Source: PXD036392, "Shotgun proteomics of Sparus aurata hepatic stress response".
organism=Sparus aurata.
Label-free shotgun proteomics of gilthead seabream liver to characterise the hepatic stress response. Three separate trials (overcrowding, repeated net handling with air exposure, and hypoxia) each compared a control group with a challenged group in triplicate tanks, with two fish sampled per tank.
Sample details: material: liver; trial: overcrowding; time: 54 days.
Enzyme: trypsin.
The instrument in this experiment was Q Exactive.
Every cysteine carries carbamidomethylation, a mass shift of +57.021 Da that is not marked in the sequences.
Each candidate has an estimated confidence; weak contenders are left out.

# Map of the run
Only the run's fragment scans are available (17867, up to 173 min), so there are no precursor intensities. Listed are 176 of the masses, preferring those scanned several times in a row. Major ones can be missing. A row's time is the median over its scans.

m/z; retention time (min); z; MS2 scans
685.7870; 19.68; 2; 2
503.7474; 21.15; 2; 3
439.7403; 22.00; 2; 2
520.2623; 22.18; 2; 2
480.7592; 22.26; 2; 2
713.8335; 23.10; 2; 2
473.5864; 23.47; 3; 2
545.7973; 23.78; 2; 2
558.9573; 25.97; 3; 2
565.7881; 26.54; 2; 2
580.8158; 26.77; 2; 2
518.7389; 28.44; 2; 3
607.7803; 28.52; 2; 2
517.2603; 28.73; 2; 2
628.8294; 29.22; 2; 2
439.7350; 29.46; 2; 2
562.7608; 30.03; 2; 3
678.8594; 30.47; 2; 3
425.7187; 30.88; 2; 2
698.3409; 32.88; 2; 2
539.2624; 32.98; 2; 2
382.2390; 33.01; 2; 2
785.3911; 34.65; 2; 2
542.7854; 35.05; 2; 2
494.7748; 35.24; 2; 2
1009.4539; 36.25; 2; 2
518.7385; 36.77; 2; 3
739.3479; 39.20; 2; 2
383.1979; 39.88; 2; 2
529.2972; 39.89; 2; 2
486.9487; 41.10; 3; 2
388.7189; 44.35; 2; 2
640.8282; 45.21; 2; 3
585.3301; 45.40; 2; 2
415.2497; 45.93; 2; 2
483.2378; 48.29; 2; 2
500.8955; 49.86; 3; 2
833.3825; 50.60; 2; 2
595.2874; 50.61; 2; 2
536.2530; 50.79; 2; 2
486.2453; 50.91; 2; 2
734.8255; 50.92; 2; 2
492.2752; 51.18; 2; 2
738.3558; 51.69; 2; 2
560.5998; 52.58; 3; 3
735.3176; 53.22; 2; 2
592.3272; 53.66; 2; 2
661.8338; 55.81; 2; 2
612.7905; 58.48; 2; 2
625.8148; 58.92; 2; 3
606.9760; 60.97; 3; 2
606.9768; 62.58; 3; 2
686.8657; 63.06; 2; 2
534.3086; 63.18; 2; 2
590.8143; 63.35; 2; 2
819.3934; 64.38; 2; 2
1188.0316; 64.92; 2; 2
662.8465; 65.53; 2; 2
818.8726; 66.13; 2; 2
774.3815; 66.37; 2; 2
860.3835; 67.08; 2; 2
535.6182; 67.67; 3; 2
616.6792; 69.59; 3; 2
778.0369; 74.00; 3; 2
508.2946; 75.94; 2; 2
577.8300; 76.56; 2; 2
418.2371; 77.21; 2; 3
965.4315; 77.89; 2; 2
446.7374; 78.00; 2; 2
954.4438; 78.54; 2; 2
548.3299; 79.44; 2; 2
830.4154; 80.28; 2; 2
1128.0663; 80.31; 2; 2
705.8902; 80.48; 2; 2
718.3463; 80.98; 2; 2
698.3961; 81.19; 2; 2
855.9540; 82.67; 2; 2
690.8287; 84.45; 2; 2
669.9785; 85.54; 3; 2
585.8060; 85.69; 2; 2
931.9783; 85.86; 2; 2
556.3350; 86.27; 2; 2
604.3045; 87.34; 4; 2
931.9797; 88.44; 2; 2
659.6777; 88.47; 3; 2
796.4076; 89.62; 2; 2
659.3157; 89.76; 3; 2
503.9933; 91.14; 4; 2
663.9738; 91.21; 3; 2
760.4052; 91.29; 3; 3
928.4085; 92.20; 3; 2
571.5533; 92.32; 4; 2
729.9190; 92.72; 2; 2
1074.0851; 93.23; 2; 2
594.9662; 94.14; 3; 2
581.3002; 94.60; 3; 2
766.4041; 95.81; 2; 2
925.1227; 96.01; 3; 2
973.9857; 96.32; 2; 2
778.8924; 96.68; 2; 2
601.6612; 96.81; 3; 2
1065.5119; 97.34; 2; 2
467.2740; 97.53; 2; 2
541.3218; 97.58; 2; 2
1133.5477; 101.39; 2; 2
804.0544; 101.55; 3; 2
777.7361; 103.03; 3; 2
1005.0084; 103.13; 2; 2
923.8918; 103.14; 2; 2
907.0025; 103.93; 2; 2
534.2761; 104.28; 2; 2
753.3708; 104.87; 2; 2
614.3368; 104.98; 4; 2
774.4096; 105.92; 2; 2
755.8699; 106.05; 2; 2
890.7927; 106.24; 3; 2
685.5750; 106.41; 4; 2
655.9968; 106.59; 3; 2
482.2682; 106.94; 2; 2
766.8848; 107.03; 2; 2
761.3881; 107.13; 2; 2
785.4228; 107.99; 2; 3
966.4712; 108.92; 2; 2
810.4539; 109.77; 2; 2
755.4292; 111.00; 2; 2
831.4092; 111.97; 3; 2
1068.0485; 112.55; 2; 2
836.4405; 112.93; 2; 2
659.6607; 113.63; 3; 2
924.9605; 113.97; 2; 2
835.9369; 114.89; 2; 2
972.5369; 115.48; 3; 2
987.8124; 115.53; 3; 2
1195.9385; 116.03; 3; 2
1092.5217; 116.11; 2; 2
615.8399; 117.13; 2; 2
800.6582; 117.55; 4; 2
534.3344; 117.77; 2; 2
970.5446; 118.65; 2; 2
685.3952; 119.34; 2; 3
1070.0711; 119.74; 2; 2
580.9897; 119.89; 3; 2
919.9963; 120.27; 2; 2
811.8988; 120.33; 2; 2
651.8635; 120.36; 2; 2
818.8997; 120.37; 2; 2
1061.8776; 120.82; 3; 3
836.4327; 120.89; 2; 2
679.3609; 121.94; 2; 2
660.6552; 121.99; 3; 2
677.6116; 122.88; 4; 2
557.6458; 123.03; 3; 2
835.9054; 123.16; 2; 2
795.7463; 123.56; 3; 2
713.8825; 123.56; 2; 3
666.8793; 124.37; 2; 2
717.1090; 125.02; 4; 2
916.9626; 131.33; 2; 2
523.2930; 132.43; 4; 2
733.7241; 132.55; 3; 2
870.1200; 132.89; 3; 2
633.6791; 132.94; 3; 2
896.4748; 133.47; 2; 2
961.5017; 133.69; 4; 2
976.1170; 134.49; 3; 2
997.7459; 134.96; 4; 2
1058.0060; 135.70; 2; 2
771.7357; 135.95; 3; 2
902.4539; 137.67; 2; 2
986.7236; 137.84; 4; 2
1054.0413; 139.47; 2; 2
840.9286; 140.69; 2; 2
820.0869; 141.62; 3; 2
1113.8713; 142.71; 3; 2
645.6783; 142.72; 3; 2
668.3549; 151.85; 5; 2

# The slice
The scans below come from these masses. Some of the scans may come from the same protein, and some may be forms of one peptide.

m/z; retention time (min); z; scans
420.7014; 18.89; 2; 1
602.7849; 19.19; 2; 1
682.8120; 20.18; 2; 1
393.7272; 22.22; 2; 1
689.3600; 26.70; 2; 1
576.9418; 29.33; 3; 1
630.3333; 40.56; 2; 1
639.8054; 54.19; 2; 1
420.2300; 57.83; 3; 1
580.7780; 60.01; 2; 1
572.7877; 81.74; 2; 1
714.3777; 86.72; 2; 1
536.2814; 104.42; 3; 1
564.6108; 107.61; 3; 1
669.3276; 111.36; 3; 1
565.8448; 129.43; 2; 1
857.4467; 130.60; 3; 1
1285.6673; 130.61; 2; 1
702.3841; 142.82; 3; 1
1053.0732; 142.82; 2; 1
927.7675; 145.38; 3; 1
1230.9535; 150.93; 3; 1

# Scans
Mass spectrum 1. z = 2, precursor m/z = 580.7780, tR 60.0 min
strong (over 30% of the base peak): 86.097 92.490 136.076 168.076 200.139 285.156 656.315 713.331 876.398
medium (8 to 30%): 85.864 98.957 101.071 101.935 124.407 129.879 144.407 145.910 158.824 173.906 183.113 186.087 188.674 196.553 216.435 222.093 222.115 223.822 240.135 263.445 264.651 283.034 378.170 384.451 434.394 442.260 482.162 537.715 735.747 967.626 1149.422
Proposed sequence: QGVYGGYFNR - 90%
Source protein: Eukaryotic translation initiation factor 3 subunit C (EIF3C, A0A671YKL5)
Ions assigned: 656.315 (y5), 713.331 (y6), 876.398 (y7), 186.087 (b2), 285.156 (b3), 168.076 (b2-H2O), 101.071 (a1), 136.076 (imm. Y)

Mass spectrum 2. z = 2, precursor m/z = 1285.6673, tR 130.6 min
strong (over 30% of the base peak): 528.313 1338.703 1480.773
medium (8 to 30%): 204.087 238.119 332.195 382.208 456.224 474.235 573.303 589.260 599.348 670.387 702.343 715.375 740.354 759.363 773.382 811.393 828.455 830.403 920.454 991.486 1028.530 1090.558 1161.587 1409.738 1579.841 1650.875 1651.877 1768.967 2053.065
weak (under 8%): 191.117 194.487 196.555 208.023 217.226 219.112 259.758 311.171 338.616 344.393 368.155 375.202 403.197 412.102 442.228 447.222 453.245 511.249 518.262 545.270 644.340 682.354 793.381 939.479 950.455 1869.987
Proposed sequence: AFLADPSAFAVAAPAAAAESAAAPAAAAK - 99%
Source protein: a variant or close relative of 60S acidic ribosomal protein P0 (RPLP0, A0A671TJZ8)
Ions assigned: 528.313 (y6), 599.348 (y7), 670.387 (y8), 828.455 (y10), 1028.530 (y12), 1338.703 (y16), 1409.738 (y17), 1480.773 (y18), 1579.841 (y19), 1650.875 (y20), 2053.065 (y24), 219.112 (b2), 332.195 (b3), 518.262 (b5), 702.343 (b7), 773.382 (b8), 920.454 (b9), 991.486 (b10), 1090.558 (b11), 1161.587 (b12), 939.479 (y11-H2O), 191.117 (a2), 311.171 (internal AAPA), 382.208 (internal PAAAA), 403.197 (internal PSAF), 447.222 (internal FLAD), 474.235 (internal PSAFA), 511.249 (internal PAAAAE), 573.303 (internal PSAFAV), 1651.877 (y20 iso1)

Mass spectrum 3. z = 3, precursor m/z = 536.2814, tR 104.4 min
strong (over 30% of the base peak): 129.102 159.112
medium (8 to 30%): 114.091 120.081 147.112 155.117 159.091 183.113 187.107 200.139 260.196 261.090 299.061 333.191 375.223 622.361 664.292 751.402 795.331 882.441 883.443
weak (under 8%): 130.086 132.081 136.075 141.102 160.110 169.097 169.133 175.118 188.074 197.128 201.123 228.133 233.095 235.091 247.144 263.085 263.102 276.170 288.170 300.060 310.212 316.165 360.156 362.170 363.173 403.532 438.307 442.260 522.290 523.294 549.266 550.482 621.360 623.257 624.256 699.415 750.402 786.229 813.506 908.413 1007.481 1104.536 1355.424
Proposed sequence: NLFKPVLMDSEWK - 99%
Source protein: Hexose-6-phosphate dehydrogenase/glucose 1-dehydrogenase (H6PD, A0A671WC99)
Ions assigned: 147.112 (y1), 333.191 (y2), 549.266 (y4), 664.292 (y5), 795.331 (y6), 908.413 (y7), 1007.481 (y8), 1104.536 (y9), 228.133 (b2), 699.415 (b6), 129.102 (y1-H2O), 130.086 (y1-NH3), 316.165 (y2-NH3), 200.139 (a2), 310.212 (internal PVL), 360.156 (internal LMD), 438.307 (internal KPVL), 120.081 (imm. F), 159.091 (imm. W)

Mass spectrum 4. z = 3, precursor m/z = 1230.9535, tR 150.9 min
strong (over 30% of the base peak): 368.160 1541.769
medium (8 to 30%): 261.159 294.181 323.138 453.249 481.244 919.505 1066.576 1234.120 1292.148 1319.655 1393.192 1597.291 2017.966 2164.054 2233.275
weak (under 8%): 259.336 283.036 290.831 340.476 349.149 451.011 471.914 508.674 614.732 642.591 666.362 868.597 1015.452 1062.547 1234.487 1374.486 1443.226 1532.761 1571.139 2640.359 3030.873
Proposed sequence: GYFIQPTVFGDVQDNMTIAREEIFGPVMQIFK - 90%
Source protein: aldehyde dehydrogenase (NAD(+)) (ALDH2, A0A671XID6)
Ions assigned: 294.181 (y2), 666.362 (y5), 919.505 (y8), 1066.576 (y9), 1062.547 (y18(2+)), 1319.655 (y23(2+)), 1393.192 (y24(2+)), 1541.769 (y27(2+)), 368.160 (b3), 481.244 (b4), 1532.761 (y27-H2O(2+)), 1597.291 (y28-NH3(2+)), 453.249 (a4), 261.159 (internal FI)

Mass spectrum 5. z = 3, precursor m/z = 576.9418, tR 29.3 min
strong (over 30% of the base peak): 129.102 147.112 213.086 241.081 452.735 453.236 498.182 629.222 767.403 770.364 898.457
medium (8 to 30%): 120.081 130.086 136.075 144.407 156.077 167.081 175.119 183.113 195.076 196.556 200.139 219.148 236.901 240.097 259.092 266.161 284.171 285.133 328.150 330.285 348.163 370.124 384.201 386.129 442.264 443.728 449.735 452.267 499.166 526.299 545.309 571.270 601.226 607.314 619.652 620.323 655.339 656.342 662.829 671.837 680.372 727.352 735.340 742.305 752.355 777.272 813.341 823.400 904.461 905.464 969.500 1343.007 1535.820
Proposed sequence: QEEEMLAKDEELHK - 99%
Source protein: Myosin-9 (MYH9, A0A671YF00)
Ions assigned: 147.112 (y1), 284.171 (y2), 526.299 (y4), 655.339 (y5), 770.364 (y6), 898.457 (y7), 449.735 (y7(2+)), 969.500 (y8), 607.314 (y10(2+)), 671.837 (y11(2+)), 129.102 (y1-H2O), 130.086 (y1-NH3), 266.161 (y2-H2O), 752.355 (y6-H2O), 662.829 (y11-H2O(2+)), 727.352 (y12-H2O(2+)), 240.097 (b2-H2O), 241.081 (b2-NH3), 370.124 (b3-NH3), 498.182 (b4-H2O), 499.166 (b4-NH3), 629.222 (b5-H2O), 742.305 (b6-H2O), 813.341 (b7-H2O), 571.270 (precursor-NH3(3+))
Apparently also in the isolation window: VFHSTQYIR (2+), giving 175.119 (y1), 384.201 (b3), 680.372 (y5), 767.403 (y6), 904.461 (y7)

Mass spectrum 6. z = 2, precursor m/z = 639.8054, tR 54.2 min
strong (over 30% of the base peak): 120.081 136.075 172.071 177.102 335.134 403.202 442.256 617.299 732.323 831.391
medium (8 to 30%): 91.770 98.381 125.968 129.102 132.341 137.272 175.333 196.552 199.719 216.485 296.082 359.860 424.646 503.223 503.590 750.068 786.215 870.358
Proposed sequence: GNYLVDVDNNR - 99%
Source protein: 4-aminobutyrate aminotransferase, mitochondrial (ABAT, A0A671UYV3)
Ions assigned: 403.202 (y3), 617.299 (y5), 732.323 (y6), 831.391 (y7), 172.071 (b2), 335.134 (b3), 136.075 (imm. Y)

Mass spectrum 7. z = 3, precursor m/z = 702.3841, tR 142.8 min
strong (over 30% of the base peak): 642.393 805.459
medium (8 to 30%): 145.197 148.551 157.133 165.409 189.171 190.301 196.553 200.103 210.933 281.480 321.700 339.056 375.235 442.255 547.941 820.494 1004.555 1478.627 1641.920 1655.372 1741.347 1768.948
Proposed sequence: ALLNGLYDLQAQYPGILSR - 60%
Source protein: 4-aminobutyrate aminotransferase, mitochondrial (ABAT, A0A671UYV3), if the peptide is right
Ions assigned: 375.235 (y3), 642.393 (y6), 321.700 (y6(2+)), 805.459 (y7), 1004.555 (y9), 157.133 (a2), 200.103 (internal QA)

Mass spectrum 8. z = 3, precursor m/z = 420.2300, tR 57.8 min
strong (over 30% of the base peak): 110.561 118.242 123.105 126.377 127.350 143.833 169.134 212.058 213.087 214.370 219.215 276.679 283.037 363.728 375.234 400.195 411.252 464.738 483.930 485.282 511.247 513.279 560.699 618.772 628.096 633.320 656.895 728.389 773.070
Proposed sequence: RENLLEEVTR - 90%
Source protein: 4-aminobutyrate aminotransferase, mitochondrial (ABAT, A0A671UYV3)
Ions assigned: 375.234 (y3), 633.320 (y5), 400.195 (b3), 513.279 (b4), 728.389 (y6-H2O), 485.282 (a4)

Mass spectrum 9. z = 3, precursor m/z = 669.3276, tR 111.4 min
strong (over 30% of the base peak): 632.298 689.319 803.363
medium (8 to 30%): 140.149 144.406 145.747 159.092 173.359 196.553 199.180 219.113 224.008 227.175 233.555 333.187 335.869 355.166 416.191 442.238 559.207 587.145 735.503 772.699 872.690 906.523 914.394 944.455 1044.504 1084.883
Proposed sequence: AFNTLSAWALQNGPSDASR - 90%
Source protein: STEAP family member 4 (STEAP4, A0A671TTR3)
Ions assigned: 333.187 (y3), 632.298 (y6), 689.319 (y7), 803.363 (y8), 1044.504 (y10), 219.113 (b2), 914.394 (y9-NH3), 416.191 (b4-H2O), 944.455 (b9-H2O), 159.092 (imm. W)

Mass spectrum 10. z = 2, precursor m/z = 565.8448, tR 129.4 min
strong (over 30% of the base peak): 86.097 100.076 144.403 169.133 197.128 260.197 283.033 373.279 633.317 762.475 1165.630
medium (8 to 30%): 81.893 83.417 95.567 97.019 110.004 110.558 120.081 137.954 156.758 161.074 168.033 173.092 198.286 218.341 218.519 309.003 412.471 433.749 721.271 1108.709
Proposed sequence: ATPVLFEILK - 90%
Source protein: Hexose-6-phosphate dehydrogenase/glucose 1-dehydrogenase (H6PD, A0A671WC99)
Ions assigned: 260.197 (y2), 373.279 (y3), 762.475 (y6), 173.092 (b2), 86.097 (imm. L/I), 120.081 (imm. F)

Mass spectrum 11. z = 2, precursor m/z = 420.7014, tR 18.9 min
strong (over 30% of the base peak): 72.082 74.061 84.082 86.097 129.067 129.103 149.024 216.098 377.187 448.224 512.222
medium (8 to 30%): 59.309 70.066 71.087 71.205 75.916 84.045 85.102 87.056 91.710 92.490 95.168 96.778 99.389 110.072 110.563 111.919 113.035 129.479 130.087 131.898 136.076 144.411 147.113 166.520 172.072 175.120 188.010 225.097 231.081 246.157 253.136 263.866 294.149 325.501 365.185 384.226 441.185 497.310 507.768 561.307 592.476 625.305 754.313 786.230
Proposed sequence: QSLM[Oxidation]AM[Oxidation]K - 99%
Source protein: CCR4-NOT transcription complex subunit 10 (CNOT10, A0A671U2J8)
Ions assigned: 147.113 (y1), 294.149 (y2), 365.185 (y3), 512.222 (y4), 625.305 (y5), 216.098 (b2), 129.103 (y1-H2O), 130.087 (y1-NH3), 448.224 (y4-CH4SO), 561.307 (y5-CH4SO), 84.045 (imm. Q-NH3), 84.082 (imm. K-NH3), 86.097 (imm. L/I)

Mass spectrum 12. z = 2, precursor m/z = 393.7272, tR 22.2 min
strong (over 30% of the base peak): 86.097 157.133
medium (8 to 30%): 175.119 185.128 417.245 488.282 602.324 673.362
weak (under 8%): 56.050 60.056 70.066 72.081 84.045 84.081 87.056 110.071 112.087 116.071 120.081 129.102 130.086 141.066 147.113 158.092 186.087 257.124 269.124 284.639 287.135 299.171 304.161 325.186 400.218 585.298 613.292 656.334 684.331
Proposed sequence: LANAIER - 99%
Source protein: aldehyde dehydrogenase (NAD(+)) (ALDH2, A0A671XID6)
Ions assigned: 175.119 (y1), 304.161 (y2), 417.245 (y3), 488.282 (y4), 602.324 (y5), 673.362 (y6), 185.128 (b2), 299.171 (b3), 158.092 (y1-NH3), 287.135 (y2-NH3), 400.218 (y3-NH3), 585.298 (y5-NH3), 656.334 (y6-NH3), 157.133 (a2), 186.087 (internal AN), 257.124 (internal ANA), 84.045 (imm. E-H2O), 86.097 (imm. L/I), 87.056 (imm. N), 112.087 (imm. R-NH3)

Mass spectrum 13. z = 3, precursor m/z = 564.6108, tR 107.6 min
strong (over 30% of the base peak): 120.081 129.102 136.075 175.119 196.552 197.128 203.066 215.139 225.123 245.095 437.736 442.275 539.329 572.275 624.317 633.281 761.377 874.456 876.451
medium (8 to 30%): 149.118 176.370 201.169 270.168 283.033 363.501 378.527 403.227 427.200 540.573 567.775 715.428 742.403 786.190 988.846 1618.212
Proposed sequence: ELDSLMEIKDDLDR - 99%
Source protein: Myosin-9 (MYH9, A0A671YF00)
Ions assigned: 175.119 (y1), 403.227 (y3), 633.281 (y5), 761.377 (y6), 874.456 (y7), 437.736 (y7(2+)), 567.775 (y9(2+)), 624.317 (y10(2+)), 225.123 (b2-H2O), 215.139 (a2)

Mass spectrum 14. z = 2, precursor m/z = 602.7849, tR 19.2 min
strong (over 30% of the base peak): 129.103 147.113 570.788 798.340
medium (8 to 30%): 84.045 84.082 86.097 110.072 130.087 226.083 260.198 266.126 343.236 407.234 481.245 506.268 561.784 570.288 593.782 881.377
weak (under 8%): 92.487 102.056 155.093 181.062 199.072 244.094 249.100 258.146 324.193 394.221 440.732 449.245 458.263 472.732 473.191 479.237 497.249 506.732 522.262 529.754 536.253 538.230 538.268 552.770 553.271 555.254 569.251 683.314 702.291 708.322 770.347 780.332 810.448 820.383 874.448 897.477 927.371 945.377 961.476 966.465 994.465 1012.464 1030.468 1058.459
Proposed sequence: ENPRGEDM[Oxidation]IK - 70%
Ions assigned: 147.113 (y1), 260.198 (y2), 407.234 (y3), 522.262 (y4), 708.322 (y6), 961.476 (y8), 481.245 (y8(2+)), 538.268 (y9(2+)), 244.094 (b2), 497.249 (b4), 683.314 (b6), 798.340 (b7), 945.377 (b8), 473.191 (b8(2+)), 1058.459 (b9), 129.103 (y1-H2O), 130.087 (y1-NH3), 343.236 (y3-CH4SO), 458.263 (y4-CH4SO), 897.477 (y8-CH4SO), 449.245 (y8-CH4SO(2+)), 472.732 (y8-NH3(2+)), 506.268 (y9-CH4SO(2+)), 529.754 (y9-NH3(2+)), 226.083 (b2-H2O), 479.237 (b4-H2O), 780.332 (b7-H2O), 881.377 (b8-CH4SO), 927.371 (b8-H2O), 994.465 (b9-CH4SO), 102.056 (a1), 770.347 (a7), 1030.468 (a9), 570.788 (precursor-CH4SO(2+)), 593.782 (precursor-H2O(2+)), 555.254 (internal PRGED), 702.291 (internal PRGEDM[Oxidation]), 84.045 (imm. E-H2O), 84.082 (imm. K-NH3), 86.097 (imm. L/I)

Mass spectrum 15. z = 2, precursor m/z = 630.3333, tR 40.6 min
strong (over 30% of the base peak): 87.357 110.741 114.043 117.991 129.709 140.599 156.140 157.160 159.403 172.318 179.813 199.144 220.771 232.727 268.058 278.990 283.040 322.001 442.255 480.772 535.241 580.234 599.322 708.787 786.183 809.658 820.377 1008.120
Proposed sequence: VVIQGSDDIASR - 60%
Source protein: ubiquitinyl hydrolase 1 (USP9X, A0A671XWB2), if the peptide is right
Ions assigned: 820.377 (y8), 199.144 (b2)

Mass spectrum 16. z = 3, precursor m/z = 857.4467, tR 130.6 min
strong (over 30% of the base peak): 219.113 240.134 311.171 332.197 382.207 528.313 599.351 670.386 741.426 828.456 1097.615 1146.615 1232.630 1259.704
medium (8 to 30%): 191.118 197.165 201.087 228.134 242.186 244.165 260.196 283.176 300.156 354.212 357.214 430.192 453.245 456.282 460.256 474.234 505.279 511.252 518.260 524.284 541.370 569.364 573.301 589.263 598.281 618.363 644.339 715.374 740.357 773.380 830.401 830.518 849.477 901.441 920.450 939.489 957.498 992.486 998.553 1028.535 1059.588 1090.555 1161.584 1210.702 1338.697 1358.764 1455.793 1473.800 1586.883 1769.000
Same neutral mass as scan 2, in a different charge state and at about the same time. The peaks in common include that scan's b11, b12, y6, y7, y8, y10, y12 and y16.
Proposed sequence: AFLADPSAFAVAAPAAAAESAAAPAAAAK - 99%
Source protein: a variant or close relative of 60S acidic ribosomal protein P0 (RPLP0, A0A671TJZ8)
Ions assigned: 528.313 (y6), 599.351 (y7), 670.386 (y8), 741.426 (y9), 828.456 (y10), 957.498 (y11), 1028.535 (y12), 1338.697 (y16), 219.113 (b2), 332.197 (b3), 518.260 (b5), 773.380 (b8), 920.450 (b9), 1090.555 (b11), 1161.584 (b12), 1232.630 (b13), 939.489 (y11-H2O), 191.118 (a2), 240.134 (internal AAP), 300.156 (internal LAD), 311.171 (internal AAPA), 382.207 (internal PAAAA), 474.234 (internal PSAFA), 511.252 (internal PAAAAE), 573.301 (internal PSAFAV)
Apparently also in the isolation window: KLDVLSNDLVINMLK (2+), giving 242.186 (b2), 260.196 (y2), 357.214 (b3), 456.282 (b4), 505.279 (y4), 569.364 (b5), 618.363 (y5), 830.518 (y7), 998.553 (b9), 1059.588 (y9), 1097.615 (b10), 1146.615 (y10), 1210.702 (b11), 1259.704 (y11), 1358.764 (y12), 1455.793 (b13), 1473.800 (y13), 1586.883 (y14)

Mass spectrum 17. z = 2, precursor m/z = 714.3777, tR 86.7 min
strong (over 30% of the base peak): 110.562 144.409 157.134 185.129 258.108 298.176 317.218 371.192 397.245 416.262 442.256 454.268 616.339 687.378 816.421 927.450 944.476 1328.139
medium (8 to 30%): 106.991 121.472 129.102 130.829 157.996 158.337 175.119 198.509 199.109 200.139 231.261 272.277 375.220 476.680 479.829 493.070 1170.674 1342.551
Proposed sequence: LAADIQEAAEAAVR - 99%
Source protein: Hexose-6-phosphate dehydrogenase/glucose 1-dehydrogenase (H6PD, A0A671WC99)
Ions assigned: 175.119 (y1), 416.262 (y4), 616.339 (y6), 687.378 (y7), 816.421 (y8), 944.476 (y9), 185.129 (b2), 371.192 (b4), 927.450 (y9-NH3), 157.134 (a2), 258.108 (internal QE)

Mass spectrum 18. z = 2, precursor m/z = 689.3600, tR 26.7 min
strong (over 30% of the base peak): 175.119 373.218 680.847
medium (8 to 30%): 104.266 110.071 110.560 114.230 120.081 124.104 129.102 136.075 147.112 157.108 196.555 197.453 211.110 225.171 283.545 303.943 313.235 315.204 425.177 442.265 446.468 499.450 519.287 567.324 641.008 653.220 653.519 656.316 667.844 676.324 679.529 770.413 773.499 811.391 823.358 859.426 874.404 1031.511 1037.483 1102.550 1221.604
Proposed sequence: RLAPEYETAATR - 99%
Source protein: Protein disulfide-isomerase (PDIA3, A0A671XUZ4)
Ions assigned: 175.119 (y1), 519.287 (y5), 811.391 (y7), 1037.483 (y9), 1221.604 (y11), 567.324 (b5), 859.426 (b7), 1031.511 (b9), 1102.550 (b10), 157.108 (y1-H2O), 313.235 (a3), 680.847 (precursor-NH3(2+)), 136.075 (imm. Y)

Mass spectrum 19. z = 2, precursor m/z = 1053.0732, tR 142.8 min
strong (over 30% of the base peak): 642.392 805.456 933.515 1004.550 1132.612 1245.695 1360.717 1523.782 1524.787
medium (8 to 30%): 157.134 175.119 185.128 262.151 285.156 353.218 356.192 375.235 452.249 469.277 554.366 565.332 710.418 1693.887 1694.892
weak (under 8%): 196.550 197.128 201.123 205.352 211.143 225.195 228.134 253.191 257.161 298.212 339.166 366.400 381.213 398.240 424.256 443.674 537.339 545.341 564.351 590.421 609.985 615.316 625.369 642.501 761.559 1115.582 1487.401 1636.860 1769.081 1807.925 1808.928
Proposed sequence: ALLNGLYDLQAQYPGILSR - 99%
Source protein: 4-aminobutyrate aminotransferase, mitochondrial (ABAT, A0A671UYV3)
Ions assigned: 175.119 (y1), 262.151 (y2), 375.235 (y3), 545.341 (y5), 642.392 (y6), 805.456 (y7), 933.515 (y8), 1004.550 (y9), 1132.612 (y10), 1245.695 (y11), 1360.717 (y12), 1523.782 (y13), 1636.860 (y14), 1693.887 (y15), 1807.925 (y16), 185.128 (b2), 298.212 (b3), 469.277 (b5), 625.369 (y6-NH3), 1115.582 (y10-NH3), 452.249 (b5-NH3), 564.351 (b6-H2O), 565.332 (b6-NH3), 157.134 (a2), 201.123 (internal LS), 228.134 (internal LN), 285.156 (internal LNG), 398.240 (internal LLNG), 1524.787 (y13 iso1), 1694.892 (y15 iso1), 1808.928 (y16 iso1)

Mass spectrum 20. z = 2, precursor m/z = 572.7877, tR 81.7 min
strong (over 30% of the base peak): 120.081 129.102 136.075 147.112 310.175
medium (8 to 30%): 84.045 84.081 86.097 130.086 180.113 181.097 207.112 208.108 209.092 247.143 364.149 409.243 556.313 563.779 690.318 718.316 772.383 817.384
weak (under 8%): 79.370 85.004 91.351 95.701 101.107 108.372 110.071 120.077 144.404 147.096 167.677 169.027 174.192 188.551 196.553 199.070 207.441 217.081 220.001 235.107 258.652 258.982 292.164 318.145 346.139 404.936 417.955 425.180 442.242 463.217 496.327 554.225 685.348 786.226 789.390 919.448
Proposed sequence: QPFSEFVYK - 99%
Source protein: Dihydropyrimidinase (DPYS, A0A671VFD2)
Ions assigned: 147.112 (y1), 310.175 (y2), 409.243 (y3), 556.313 (y4), 685.348 (y5), 772.383 (y6), 919.448 (y7), 129.102 (y1-H2O), 130.086 (y1-NH3), 292.164 (y2-H2O), 208.108 (b2-H2O), 209.092 (b2-NH3), 718.316 (b6-H2O), 817.384 (b7-H2O), 563.779 (precursor-H2O(2+)), 199.070 (internal SE-H2O), 207.112 (internal FS-CO), 217.081 (internal SE), 235.107 (internal FS), 247.143 (internal FV), 346.139 (internal FSE-H2O), 364.149 (internal FSE), 463.217 (internal SEFV), 84.045 (imm. E-H2O), 84.081 (imm. K-NH3), 101.107 (imm. K), 120.081 (imm. F), 136.075 (imm. Y)

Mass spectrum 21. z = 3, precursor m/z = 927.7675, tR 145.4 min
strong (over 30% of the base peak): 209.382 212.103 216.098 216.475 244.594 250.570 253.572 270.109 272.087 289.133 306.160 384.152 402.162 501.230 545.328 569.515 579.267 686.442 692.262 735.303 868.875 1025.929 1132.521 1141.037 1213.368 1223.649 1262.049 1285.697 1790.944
Proposed sequence: unidentified

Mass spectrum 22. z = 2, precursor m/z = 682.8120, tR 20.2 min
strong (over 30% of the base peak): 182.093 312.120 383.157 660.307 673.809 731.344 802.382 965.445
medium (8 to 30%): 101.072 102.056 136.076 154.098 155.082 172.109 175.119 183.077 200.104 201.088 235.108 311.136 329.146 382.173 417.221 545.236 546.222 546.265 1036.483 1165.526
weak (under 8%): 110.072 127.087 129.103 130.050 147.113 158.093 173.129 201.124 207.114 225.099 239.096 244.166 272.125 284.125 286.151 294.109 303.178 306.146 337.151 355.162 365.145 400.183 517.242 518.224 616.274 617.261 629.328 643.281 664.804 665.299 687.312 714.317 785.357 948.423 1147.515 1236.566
Proposed sequence: QAEAYAANENQR - 99%
Source protein: a variant or close relative of Dipeptidyl peptidase 3 (DPP3, A0A671VIP8)
Ions assigned: 175.119 (y1), 303.178 (y2), 417.221 (y3), 546.265 (y4), 660.307 (y5), 731.344 (y6), 802.382 (y7), 965.445 (y8), 1036.483 (y9), 1165.526 (y10), 1236.566 (y11), 200.104 (b2), 329.146 (b3), 400.183 (b4), 158.093 (y1-NH3), 286.151 (y2-NH3), 643.281 (y5-NH3), 714.317 (y6-NH3), 785.357 (y7-NH3), 1147.515 (y10-H2O), 182.093 (b2-H2O), 183.077 (b2-NH3), 311.136 (b3-H2O), 312.120 (b3-NH3), 382.173 (b4-H2O), 383.157 (b4-NH3), 545.236 (b5-H2O), 546.222 (b5-NH3), 616.274 (b6-H2O), 617.261 (b6-NH3), 687.312 (b7-H2O), 101.072 (a1), 172.109 (a2), 673.809 (precursor-H2O(2+)), 201.088 (internal AE), 207.114 (internal AY-CO), 235.108 (internal AY), 272.125 (internal AEA), 306.146 (internal AYA), 102.056 (imm. E), 136.076 (imm. Y)

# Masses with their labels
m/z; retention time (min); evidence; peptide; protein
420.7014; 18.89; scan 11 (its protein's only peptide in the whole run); QSLM[Oxidation]AM[Oxidation]K; CNOT10 (rests on one peptide)
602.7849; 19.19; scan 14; ENPRGEDM[Oxidation]IK (uncertain); -
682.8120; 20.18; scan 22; QAEAYAANENQR; a variant or close relative of DPP3
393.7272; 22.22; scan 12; LANAIER; ALDH2
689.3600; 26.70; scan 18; RLAPEYETAATR; PDIA3
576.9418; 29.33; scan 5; QEEEMLAKDEELHK; MYH9
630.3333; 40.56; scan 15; VVIQGSDDIASR (uncertain); USP9X, if the peptide is right
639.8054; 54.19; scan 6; GNYLVDVDNNR; ABAT
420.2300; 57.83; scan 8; RENLLEEVTR; ABAT
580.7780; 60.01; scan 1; QGVYGGYFNR; EIF3C
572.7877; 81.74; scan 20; QPFSEFVYK; DPYS
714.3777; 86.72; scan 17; LAADIQEAAEAAVR; H6PD
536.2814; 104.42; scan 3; NLFKPVLMDSEWK; H6PD
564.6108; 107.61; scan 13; ELDSLMEIKDDLDR; MYH9
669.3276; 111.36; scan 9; AFNTLSAWALQNGPSDASR; STEAP4
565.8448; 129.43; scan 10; ATPVLFEILK; H6PD
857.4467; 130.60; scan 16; AFLADPSAFAVAAPAAAAESAAAPAAAAK; a variant or close relative of RPLP0
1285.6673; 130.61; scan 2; AFLADPSAFAVAAPAAAAESAAAPAAAAK; a variant or close relative of RPLP0
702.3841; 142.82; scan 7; ALLNGLYDLQAQYPGILSR (uncertain); ABAT, if the peptide is right
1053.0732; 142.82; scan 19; ALLNGLYDLQAQYPGILSR; ABAT
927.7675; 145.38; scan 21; unassigned; -
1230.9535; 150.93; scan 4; GYFIQPTVFGDVQDNMTIAREEIFGPVMQIFK; ALDH2

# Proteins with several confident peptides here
- Scans 3, 10 and 17: 3 peptides of Hexose-6-phosphate dehydrogenase/glucose 1-dehydrogenase (H6PD, A0A671WC99). These scans cover residues 78-87, 417-429 and 562-575 of its 786 residues.
- Scans 4 and 12: 2 peptides of aldehyde dehydrogenase (NAD(+)) (ALDH2, A0A671XID6). These scans cover residues 112-118 and 399-430 of its 521 residues.
- Scans 5 and 13: 2 peptides of Myosin-9 (MYH9, A0A671YF00). These scans cover residues 860-873 and 1496-1509 of its 1971 residues.
- Scans 6, 8 and 19: 3 peptides of 4-aminobutyrate aminotransferase, mitochondrial (ABAT, A0A671UYV3). These scans cover residues 82-92, 401-410 and 414-432 of its 512 residues. Scan 7 may belong here too.